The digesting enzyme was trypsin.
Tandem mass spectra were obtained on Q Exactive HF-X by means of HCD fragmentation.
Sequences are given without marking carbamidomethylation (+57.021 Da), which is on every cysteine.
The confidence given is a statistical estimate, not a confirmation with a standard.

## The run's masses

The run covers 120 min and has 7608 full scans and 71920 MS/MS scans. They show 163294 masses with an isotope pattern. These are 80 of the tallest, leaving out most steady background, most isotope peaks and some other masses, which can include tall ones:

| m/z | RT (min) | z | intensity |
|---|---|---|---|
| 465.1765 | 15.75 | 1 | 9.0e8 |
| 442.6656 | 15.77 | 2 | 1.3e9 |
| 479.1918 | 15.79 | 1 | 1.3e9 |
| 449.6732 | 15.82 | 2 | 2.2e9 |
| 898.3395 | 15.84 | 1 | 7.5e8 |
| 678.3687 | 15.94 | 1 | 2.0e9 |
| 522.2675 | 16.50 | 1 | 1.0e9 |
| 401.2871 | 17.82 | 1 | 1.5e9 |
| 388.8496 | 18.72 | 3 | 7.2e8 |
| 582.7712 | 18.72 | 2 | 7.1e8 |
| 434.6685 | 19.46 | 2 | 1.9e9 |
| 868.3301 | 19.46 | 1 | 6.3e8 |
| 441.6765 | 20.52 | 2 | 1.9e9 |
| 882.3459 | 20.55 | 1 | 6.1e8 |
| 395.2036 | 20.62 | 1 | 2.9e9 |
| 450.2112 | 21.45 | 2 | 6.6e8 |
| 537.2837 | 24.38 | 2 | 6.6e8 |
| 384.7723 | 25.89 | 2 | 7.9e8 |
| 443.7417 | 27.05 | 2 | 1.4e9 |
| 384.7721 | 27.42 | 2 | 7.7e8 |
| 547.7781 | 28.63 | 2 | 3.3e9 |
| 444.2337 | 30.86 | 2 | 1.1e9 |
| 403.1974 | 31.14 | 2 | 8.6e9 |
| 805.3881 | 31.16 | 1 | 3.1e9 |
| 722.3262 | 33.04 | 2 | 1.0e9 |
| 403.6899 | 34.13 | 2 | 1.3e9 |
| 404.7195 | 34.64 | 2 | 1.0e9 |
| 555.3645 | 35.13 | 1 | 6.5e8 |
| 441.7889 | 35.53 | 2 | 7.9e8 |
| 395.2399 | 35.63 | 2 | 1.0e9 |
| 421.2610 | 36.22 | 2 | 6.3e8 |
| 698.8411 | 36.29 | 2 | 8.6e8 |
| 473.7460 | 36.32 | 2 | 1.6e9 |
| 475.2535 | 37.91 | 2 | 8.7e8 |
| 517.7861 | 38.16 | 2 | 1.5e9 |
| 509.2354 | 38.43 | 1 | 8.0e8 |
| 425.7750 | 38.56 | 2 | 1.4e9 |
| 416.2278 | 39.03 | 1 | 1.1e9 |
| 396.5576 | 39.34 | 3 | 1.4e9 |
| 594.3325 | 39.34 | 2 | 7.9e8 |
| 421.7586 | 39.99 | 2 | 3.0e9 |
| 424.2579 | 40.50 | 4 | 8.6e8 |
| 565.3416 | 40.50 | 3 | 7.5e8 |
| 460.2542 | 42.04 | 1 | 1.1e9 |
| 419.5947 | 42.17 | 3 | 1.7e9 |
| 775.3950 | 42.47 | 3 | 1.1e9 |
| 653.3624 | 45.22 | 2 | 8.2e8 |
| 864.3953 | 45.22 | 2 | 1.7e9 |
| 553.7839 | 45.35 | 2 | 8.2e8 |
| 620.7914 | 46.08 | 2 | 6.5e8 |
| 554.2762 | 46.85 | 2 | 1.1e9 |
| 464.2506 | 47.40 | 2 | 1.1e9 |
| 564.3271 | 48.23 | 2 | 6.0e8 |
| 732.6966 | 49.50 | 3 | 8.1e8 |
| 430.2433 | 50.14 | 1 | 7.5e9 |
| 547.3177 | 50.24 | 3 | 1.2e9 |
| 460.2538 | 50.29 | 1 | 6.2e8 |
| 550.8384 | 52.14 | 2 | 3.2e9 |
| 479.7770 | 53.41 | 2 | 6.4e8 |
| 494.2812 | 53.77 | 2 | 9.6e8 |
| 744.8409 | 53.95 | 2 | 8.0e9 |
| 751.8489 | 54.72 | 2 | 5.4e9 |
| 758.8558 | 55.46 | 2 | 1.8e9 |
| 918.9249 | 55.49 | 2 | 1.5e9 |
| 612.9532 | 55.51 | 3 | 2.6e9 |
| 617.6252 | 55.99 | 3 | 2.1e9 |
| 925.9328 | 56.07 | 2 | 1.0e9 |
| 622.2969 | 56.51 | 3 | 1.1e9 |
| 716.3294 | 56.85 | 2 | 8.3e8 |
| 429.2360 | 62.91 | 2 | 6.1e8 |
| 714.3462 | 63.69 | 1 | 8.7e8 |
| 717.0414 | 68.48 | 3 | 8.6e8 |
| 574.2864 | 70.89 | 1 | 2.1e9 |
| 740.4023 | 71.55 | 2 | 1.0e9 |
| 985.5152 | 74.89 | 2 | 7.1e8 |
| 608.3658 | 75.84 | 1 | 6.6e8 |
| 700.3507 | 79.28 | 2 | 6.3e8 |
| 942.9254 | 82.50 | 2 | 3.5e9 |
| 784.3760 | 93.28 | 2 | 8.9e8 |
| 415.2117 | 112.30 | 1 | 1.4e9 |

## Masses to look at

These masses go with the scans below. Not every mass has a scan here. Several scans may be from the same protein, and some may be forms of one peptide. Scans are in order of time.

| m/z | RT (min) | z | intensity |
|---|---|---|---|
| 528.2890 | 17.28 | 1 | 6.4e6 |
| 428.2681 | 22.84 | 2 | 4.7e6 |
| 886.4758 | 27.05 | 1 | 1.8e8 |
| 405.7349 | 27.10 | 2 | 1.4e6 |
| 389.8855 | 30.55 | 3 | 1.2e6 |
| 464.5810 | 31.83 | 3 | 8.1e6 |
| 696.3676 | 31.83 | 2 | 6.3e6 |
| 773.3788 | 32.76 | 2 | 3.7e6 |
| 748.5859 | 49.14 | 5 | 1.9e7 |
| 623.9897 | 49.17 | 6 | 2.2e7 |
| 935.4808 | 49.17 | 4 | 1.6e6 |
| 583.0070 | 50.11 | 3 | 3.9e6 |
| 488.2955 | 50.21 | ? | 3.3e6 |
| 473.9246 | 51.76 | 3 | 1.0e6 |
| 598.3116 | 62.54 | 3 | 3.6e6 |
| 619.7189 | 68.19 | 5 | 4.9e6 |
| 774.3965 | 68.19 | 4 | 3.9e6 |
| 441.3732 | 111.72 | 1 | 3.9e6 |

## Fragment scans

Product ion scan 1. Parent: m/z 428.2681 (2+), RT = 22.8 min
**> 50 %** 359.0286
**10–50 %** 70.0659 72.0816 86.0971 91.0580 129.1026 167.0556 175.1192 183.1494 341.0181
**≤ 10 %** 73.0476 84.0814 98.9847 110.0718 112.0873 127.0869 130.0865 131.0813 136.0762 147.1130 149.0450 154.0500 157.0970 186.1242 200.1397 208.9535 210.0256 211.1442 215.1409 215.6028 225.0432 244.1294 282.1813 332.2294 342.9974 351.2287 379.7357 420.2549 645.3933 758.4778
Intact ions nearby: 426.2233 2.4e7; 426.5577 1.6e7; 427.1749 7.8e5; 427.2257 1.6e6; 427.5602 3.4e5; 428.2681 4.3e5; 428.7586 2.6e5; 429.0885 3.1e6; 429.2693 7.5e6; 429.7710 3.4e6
Leading candidate: PLALEGKK (high, 99%)
Matched peaks:
70.0659: imm. P
84.0814: imm. K-NH3
86.0971: imm. L/I
129.1026: y1-H2O
130.0865: y1-NH3
147.1130: y1
183.1494: a2
211.1442: b2
282.1813: b3
332.2294: y3
645.3933: y6
758.4778: y7

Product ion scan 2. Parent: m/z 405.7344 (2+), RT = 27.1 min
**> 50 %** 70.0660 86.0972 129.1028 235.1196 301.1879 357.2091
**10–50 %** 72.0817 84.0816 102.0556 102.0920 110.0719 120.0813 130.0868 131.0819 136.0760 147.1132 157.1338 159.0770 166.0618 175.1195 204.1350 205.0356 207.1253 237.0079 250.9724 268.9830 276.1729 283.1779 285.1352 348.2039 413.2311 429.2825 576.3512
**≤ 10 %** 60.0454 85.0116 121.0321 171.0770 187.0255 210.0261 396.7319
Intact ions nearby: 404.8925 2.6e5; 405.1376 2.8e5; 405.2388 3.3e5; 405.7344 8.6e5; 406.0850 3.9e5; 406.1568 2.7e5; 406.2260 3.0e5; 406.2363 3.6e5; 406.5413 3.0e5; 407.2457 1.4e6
Leading candidate: PHFKPGK (high, 99%)
Matched peaks:
70.0660: imm. P
84.0816: imm. K-NH3
110.0719: imm. H
120.0813: imm. F
129.1028: y1-H2O
130.0868: y1-NH3
147.1132: y1
204.1350: y2
207.1253: a2
235.1196: b2
276.1729: internal FK
283.1779: y3-H2O
285.1352: internal HF
301.1879: y3
357.2091: y6²⁺
396.7319: p-H2O²⁺
413.2311: internal HFK
429.2825: y4
576.3512: y5

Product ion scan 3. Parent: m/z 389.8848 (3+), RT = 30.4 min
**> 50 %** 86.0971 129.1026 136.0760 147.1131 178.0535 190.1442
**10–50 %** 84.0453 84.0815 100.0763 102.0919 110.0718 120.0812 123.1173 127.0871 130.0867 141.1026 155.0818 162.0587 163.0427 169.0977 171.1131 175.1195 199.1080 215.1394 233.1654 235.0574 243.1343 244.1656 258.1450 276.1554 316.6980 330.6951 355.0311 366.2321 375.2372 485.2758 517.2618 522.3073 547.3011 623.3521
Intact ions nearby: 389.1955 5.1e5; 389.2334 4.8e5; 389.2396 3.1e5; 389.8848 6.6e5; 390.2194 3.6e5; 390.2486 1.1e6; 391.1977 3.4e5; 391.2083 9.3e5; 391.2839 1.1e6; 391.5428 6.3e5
Leading candidate: TPPASYYLKK (low, 60%)
Matched peaks:
84.0815: imm. K-NH3
86.0971: imm. L/I
129.1026: y1-H2O
130.0867: y1-NH3
136.0760: imm. Y
147.1131: y1
171.1131: a2
199.1080: b2
485.2758: y8²⁺

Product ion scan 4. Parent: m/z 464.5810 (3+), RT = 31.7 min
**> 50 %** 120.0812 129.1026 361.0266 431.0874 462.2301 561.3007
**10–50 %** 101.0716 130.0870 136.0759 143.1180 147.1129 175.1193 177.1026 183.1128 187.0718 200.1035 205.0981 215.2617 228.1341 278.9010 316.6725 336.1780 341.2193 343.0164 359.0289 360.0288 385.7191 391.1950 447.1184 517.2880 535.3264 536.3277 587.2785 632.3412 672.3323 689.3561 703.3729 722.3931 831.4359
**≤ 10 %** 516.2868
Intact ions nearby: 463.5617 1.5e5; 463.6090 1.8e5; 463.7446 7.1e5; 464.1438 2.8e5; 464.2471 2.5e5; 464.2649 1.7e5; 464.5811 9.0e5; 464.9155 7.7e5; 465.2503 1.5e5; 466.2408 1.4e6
Leading candidate: KSTPFAAQVASER (high, 99%)
Matched peaks:
101.0716: imm. Q
120.0812: imm. F
175.1193: y1
200.1035: internal AQ
228.1341: internal QV
316.6725: b6²⁺
336.1780: y6-H2O²⁺
391.1950: y3
462.2301: y4
561.3007: b5
632.3412: b6
672.3323: y6-NH3
689.3561: y6
703.3729: b7
831.4359: b8

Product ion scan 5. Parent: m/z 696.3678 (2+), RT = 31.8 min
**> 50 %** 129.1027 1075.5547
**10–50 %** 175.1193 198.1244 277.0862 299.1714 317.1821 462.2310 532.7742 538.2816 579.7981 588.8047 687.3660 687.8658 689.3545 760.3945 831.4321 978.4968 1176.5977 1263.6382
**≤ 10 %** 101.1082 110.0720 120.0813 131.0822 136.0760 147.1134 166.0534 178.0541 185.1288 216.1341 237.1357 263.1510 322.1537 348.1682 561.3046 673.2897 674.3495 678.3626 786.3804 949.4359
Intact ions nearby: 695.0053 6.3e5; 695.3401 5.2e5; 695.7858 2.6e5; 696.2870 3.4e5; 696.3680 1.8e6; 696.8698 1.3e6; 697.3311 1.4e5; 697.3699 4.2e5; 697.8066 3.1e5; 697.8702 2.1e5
Same neutral mass as scan 4, in a different charge state and at about the same time. Recurring here: that scan's b5, b8, y1, y4 and y6.
Leading candidate: KSTPFAAQVASER (high, 99%)
Matched peaks:
101.1082: a1
120.0813: imm. F
175.1193: y1
198.1244: b2-H2O
216.1341: b2
299.1714: b3-H2O
317.1821: b3
462.2310: y4
538.2816: y10²⁺
561.3046: b5
579.7981: y11-H2O²⁺
588.8047: y11²⁺
687.3660: p-H2O²⁺
687.8658: p-H2O²⁺ isotope
689.3545: y6
760.3945: y7
831.4321: b8
978.4968: y9
1075.5547: y10
1176.5977: y11
1263.6382: y12

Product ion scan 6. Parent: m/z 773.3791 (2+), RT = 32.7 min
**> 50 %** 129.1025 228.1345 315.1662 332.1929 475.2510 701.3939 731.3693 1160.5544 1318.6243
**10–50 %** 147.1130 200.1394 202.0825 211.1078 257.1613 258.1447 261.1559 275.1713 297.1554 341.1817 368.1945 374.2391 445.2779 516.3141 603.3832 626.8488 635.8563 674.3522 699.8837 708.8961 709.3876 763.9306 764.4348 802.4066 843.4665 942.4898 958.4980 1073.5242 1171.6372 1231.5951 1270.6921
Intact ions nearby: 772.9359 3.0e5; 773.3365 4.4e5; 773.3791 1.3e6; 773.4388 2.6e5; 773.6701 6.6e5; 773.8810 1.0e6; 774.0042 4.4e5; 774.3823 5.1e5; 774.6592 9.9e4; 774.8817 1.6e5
Leading candidate: INSASDDAAGQAIANK (high, 99%)
Matched peaks:
129.1025: y1-H2O
147.1130: y1
200.1394: a2
202.0825: internal NS
211.1078: b2-NH3
228.1345: b2
261.1559: y2
297.1554: b3-H2O
315.1662: b3
332.1929: y3
368.1945: b4-H2O
445.2779: y4
516.3141: y5
701.3939: y7
843.4665: y9
958.4980: y10
1073.5242: y11
1160.5544: y12
1231.5951: y13
1318.6243: y14
Likely co-fragmented peptide: LLRELSDDTKVQK (2+), giving y2 275.1713, y3 374.2391, y5 603.3832, b8 942.4898, b10 1171.6372

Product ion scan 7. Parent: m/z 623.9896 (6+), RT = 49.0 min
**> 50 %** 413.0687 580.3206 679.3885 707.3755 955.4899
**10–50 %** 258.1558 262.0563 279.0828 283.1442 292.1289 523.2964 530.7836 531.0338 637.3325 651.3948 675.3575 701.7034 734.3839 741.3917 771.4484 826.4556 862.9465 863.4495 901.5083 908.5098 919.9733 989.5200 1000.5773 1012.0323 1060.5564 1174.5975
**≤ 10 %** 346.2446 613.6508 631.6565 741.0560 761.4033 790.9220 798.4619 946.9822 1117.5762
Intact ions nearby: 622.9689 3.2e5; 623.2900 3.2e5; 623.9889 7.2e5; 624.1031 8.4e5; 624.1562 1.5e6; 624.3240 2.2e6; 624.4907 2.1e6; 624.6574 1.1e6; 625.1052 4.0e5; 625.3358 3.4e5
Leading candidate: RTPPAGVFYQGWSATPIANGSLGHDIHHPRGDAKK (high, 99%)
Matched peaks:
258.1558: b2
292.1289: internal YQ
346.2446: y3
523.2964: b5
580.3206: b6
613.6508: y17³⁺
651.3948: a7
679.3885: b7
707.3755: y20³⁺
734.3839: y13²⁺
741.0560: y21³⁺
741.3917: y21³⁺ isotope
771.4484: y7
790.9220: y14²⁺
798.4619: a8
826.4556: b8
862.9465: y16²⁺
863.4495: y16²⁺ isotope
908.5098: y8
919.9733: y17²⁺
946.9822: y18-NH3²⁺
955.4899: y18²⁺
989.5200: b9
1012.0323: y19²⁺
1060.5564: y20²⁺
1117.5762: b10
1174.5975: b11

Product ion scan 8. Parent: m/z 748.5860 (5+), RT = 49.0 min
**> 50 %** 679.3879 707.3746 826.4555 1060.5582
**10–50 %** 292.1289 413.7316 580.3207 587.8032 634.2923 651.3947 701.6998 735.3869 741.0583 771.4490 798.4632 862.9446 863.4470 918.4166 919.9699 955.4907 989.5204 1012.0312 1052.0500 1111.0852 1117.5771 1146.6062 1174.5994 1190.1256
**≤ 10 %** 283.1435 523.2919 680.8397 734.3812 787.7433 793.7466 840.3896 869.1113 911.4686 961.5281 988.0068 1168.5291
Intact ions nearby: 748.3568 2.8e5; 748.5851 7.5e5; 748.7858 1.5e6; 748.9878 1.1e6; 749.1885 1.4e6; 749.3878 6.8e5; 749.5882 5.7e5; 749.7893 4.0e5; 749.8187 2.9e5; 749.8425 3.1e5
The same neutral mass as scan 7, at another charge and at about the same time. Recurring here: scan 7's y13²⁺, y16²⁺, y17²⁺, y18²⁺, y19²⁺, y20²⁺, y20³⁺ and y21³⁺.
Leading candidate: RTPPAGVFYQGWSATPIANGSLGHDIHHPRGDAKK (high, 99%)
Matched peaks:
292.1289: internal YQ
413.7316: b8²⁺
580.3207: b6
587.8032: b11²⁺
651.3947: a7
679.3879: b7
680.8397: b12²⁺
707.3746: y20³⁺
734.3812: y13²⁺
741.0583: y21³⁺
771.4490: y7
793.7466: y23³⁺
798.4632: a8
826.4555: b8
862.9446: y16²⁺
863.4470: y16²⁺ isotope
919.9699: y17²⁺
955.4907: y18²⁺
961.5281: a9
989.5204: b9
1012.0312: y19²⁺
1052.0500: y20-NH3²⁺
1060.5582: y20²⁺
1111.0852: y21²⁺
1117.5771: b10
1146.6062: y22²⁺
1174.5994: b11
1190.1256: y23²⁺

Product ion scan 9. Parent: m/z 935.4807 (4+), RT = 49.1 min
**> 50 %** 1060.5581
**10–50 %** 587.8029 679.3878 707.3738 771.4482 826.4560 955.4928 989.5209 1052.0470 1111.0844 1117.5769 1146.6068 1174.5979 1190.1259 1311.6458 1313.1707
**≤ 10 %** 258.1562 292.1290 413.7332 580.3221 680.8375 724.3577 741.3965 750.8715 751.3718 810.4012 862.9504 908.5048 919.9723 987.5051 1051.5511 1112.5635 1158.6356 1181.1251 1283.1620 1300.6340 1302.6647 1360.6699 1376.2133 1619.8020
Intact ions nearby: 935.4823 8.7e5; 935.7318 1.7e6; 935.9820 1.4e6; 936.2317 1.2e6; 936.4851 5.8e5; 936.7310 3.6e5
Same neutral mass as scan 8, in a different charge state and at about the same time. The peaks in common include that scan's y16²⁺, y17²⁺, y18²⁺, y20²⁺, y20³⁺, y21²⁺, y22²⁺ and y23²⁺.
Leading candidate: RTPPAGVFYQGWSATPIANGSLGHDIHHPRGDAKK (high, 99%)
Matched peaks:
258.1562: b2
292.1290: internal YQ
413.7332: b8²⁺
580.3221: b6
587.8029: b11²⁺
679.3878: b7
680.8375: b12²⁺
707.3738: y20³⁺
724.3577: b13²⁺
750.8715: b14-H2O²⁺
751.3718: b14-NH3²⁺
771.4482: y7
810.4012: b15²⁺
826.4560: b8
862.9504: y16²⁺
908.5048: y8
919.9723: y17²⁺
955.4928: y18²⁺
989.5209: b9
1051.5511: y20-H2O²⁺
1052.0470: y20-NH3²⁺
1060.5581: y20²⁺
1111.0844: y21²⁺
1117.5769: b10
1146.6068: y22²⁺
1174.5979: b11
1190.1259: y23²⁺
1283.1620: y24²⁺
1302.6647: y25-H2O²⁺
1360.6699: b12
1619.8020: b15

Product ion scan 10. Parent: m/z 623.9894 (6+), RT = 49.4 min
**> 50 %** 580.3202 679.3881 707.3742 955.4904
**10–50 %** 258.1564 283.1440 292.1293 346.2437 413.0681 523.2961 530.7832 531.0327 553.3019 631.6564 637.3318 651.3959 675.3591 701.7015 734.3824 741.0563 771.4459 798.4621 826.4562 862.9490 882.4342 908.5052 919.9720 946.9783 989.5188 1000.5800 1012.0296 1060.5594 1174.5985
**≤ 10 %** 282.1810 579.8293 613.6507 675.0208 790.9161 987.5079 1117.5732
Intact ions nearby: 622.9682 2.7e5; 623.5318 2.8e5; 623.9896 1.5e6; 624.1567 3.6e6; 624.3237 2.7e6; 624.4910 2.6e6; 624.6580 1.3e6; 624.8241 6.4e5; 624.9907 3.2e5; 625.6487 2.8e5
The same neutral mass as scan 8, at another charge and at about the same time. Shared peaks include scan 8's y13²⁺, y16²⁺, y17²⁺, y18²⁺, y19²⁺, y20²⁺, y20³⁺ and y21³⁺.
Leading candidate: RTPPAGVFYQGWSATPIANGSLGHDIHHPRGDAKK (high, 99%)
Matched peaks:
258.1564: b2
282.1810: internal PIA
292.1293: internal YQ
346.2437: y3
523.2961: b5
579.8293: y10²⁺
580.3202: b6
613.6507: y17³⁺
651.3959: a7
675.0208: y19³⁺
675.3591: y19³⁺ isotope
679.3881: b7
707.3742: y20³⁺
734.3824: y13²⁺
741.0563: y21³⁺
771.4459: y7
790.9161: y14²⁺
798.4621: a8
826.4562: b8
862.9490: y16²⁺
908.5052: y8
919.9720: y17²⁺
946.9783: y18-NH3²⁺
955.4904: y18²⁺
989.5188: b9
1012.0296: y19²⁺
1060.5594: y20²⁺
1117.5732: b10
1174.5985: b11

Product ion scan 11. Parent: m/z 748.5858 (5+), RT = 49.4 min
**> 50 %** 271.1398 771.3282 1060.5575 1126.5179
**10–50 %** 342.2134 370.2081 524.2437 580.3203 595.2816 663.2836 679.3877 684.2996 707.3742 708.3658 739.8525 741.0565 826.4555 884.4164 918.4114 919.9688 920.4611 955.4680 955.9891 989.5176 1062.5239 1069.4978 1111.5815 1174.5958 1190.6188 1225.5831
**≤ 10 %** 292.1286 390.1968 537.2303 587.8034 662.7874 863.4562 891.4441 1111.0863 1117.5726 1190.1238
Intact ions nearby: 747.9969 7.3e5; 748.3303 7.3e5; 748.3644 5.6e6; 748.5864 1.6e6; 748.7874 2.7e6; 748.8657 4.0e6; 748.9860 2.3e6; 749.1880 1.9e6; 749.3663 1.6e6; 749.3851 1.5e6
Same neutral mass as scan 10, at another charge and at about the same time. Recurring here: scan 10's b8, b9, b10, b11, y17²⁺, y20²⁺, y20³⁺ and y21³⁺.
Leading candidate: RTPPAGVFYQGWSATPIANGSLGHDIHHPRGDAKK (fairly high, 90%)
Matched peaks:
580.3203: b6
587.8034: b11²⁺
679.3877: b7
707.3742: y20³⁺
741.0565: y21³⁺
826.4555: b8
919.9688: y17²⁺
989.5176: b9
1060.5575: y20²⁺
1111.0863: y21²⁺
1111.5815: y21²⁺ isotope
1117.5726: b10
1174.5958: b11
1190.1238: y23²⁺
1190.6188: y23²⁺ isotope

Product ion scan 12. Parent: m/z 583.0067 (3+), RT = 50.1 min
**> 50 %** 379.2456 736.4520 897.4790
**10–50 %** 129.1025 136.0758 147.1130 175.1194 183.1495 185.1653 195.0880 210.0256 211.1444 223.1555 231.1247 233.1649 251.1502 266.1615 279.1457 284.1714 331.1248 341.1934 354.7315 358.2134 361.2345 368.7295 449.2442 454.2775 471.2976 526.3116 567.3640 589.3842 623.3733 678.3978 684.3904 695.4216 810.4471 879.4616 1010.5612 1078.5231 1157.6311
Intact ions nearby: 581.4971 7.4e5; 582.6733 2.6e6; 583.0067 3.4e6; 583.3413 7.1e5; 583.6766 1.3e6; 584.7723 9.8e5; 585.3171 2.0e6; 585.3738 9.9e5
Leading candidate: KHIPLFISDQIIGHK selected as M+1 (fairly high, 90%)
Protein: Small ribosomal subunit protein uS19c (rps19, D1J748)
Matched peaks:
129.1025: y1-H2O
147.1130: y1
183.1495: internal IP-CO
195.0880: internal GH
211.1444: internal IP
223.1555: internal HI-CO
251.1502: internal HI
266.1615: b2
284.1714: y2
331.1248: internal SDQ
341.1934: y3
358.2134: internal PLF
361.2345: b3-H2O
368.7295: b6²⁺
379.2456: b3
449.2442: y8²⁺
454.2775: y4
471.2976: internal IPLF
567.3640: y5
589.3842: b5
678.3978: y6-NH3
684.3904: y12²⁺
695.4216: y6
736.4520: b6
810.4471: y7
879.4616: y8-H2O
897.4790: y8
1010.5612: y9
1157.6311: y10

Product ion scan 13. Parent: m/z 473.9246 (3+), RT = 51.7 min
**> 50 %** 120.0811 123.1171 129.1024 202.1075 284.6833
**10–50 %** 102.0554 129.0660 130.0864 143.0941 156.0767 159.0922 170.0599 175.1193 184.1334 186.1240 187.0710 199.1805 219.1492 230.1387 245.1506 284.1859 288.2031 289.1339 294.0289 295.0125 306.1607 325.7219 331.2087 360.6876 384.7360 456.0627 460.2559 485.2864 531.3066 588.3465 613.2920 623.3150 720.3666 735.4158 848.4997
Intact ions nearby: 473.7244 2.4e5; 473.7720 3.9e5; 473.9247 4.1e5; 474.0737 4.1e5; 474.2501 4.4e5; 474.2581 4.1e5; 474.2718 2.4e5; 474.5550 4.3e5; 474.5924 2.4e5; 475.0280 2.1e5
Leading candidate: AGEEGKLFGSIGVR (fairly high, 90%)
Matched peaks:
102.0554: imm. E
120.0811: imm. F
129.0660: b2
175.1193: y1
331.2087: y3
588.3465: y6
735.4158: y7
848.4997: y8

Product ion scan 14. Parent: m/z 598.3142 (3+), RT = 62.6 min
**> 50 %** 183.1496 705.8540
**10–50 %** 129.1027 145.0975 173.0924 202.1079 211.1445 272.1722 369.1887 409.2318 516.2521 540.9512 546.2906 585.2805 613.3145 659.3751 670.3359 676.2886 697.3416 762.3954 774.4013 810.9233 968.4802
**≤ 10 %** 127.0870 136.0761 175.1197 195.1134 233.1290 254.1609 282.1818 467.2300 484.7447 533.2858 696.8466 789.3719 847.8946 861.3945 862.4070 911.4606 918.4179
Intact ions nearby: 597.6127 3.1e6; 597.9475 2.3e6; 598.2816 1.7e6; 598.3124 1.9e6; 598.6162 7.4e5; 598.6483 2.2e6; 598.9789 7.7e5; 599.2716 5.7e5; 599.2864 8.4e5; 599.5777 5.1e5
Leading candidate: ATPIANGSLGHDIHHPR (high, 99%)
Matched peaks:
145.0975: a2
173.0924: b2
175.1197: y1
183.1496: internal PI-CO
211.1445: internal PI
254.1609: y2-H2O
272.1722: y2
282.1818: internal PIA
409.2318: y3
484.7447: y8²⁺
540.9512: y15³⁺
546.2906: y4
613.3145: y11²⁺
659.3751: y5
670.3359: y12²⁺
696.8466: y13-H2O²⁺
697.3416: y13-NH3²⁺
705.8540: y13²⁺
762.3954: y14²⁺
774.4013: y6
810.9233: y15²⁺
911.4606: y7
968.4802: y8

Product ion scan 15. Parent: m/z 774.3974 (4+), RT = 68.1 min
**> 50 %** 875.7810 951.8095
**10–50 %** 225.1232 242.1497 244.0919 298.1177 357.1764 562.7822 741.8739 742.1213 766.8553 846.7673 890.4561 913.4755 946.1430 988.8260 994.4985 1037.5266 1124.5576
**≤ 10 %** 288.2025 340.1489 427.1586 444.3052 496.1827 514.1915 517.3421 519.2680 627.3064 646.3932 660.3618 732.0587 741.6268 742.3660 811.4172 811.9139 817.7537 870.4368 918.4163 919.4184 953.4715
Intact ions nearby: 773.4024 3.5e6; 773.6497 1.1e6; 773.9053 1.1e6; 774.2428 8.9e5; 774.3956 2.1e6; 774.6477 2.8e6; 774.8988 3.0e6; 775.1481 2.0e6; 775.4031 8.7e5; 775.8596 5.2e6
Leading candidate: IQDLSSDELDTLRSEVGKYTVEGDLRR (fairly high, 90%)
Matched peaks:
225.1232: b2-NH3
242.1497: b2
244.0919: internal QD
340.1489: b3-NH3
357.1764: b3
444.3052: y3
627.3064: b6-NH3
660.3618: y17³⁺
817.7537: y21³⁺
846.7673: y22³⁺
875.7810: y23³⁺
913.4755: y24³⁺
951.8095: y25³⁺
994.4985: y26³⁺

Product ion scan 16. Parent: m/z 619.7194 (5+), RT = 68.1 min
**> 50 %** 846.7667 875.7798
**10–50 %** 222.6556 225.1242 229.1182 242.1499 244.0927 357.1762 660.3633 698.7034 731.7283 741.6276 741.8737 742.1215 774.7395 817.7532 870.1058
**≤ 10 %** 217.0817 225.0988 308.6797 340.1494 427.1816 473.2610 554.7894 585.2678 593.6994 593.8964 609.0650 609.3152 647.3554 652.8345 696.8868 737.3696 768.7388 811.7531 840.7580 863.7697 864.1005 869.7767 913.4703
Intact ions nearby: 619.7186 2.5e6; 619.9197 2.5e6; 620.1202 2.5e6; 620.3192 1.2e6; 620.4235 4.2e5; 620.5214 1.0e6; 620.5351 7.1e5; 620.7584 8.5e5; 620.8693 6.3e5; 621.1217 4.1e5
The same neutral mass as scan 15, at another charge and at about the same time. Recurring here: scan 15's b2, b3, y17³⁺, y21³⁺, y22³⁺, y23³⁺ and y24³⁺.
Leading candidate: IQDLSSDELDTLRSEVGKYTVEGDLRR (high, 99%)
Matched peaks:
217.0817: internal DT
222.6556: y3²⁺
225.1242: b2-NH3
229.1182: internal DL
242.1499: b2
244.0927: internal QD
308.6797: y5²⁺
340.1494: b3-NH3
357.1762: b3
473.2610: y8²⁺
554.7894: y9²⁺
647.3554: y11²⁺
660.3633: y17³⁺
696.8868: y12²⁺
698.7034: y18³⁺
817.7532: y21³⁺
846.7667: y22³⁺
875.7798: y23³⁺
913.4703: y24³⁺

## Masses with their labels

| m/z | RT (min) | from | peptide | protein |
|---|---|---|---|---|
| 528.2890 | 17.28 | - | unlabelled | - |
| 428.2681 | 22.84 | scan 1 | PLALEGKK | - |
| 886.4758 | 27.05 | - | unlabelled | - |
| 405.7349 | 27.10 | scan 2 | PHFKPGK | - |
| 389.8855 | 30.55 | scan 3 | TPPASYYLKK (uncertain) | - |
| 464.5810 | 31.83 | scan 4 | KSTPFAAQVASER | - |
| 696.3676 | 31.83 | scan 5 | KSTPFAAQVASER | - |
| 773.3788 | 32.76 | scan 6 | INSASDDAAGQAIANK | - |
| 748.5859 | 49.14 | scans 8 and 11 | RTPPAGVFYQGWSATPIANGSLGHDIHHPRGDAKK | - |
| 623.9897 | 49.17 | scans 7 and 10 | RTPPAGVFYQGWSATPIANGSLGHDIHHPRGDAKK | - |
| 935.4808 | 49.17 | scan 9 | RTPPAGVFYQGWSATPIANGSLGHDIHHPRGDAKK | - |
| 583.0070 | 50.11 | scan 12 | KHIPLFISDQIIGHK selected as M+1 | rps19 |
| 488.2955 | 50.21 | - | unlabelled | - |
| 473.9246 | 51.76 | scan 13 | AGEEGKLFGSIGVR | - |
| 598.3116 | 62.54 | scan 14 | ATPIANGSLGHDIHHPR | - |
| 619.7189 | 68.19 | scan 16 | IQDLSSDELDTLRSEVGKYTVEGDLRR | - |
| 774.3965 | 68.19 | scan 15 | IQDLSSDELDTLRSEVGKYTVEGDLRR | - |
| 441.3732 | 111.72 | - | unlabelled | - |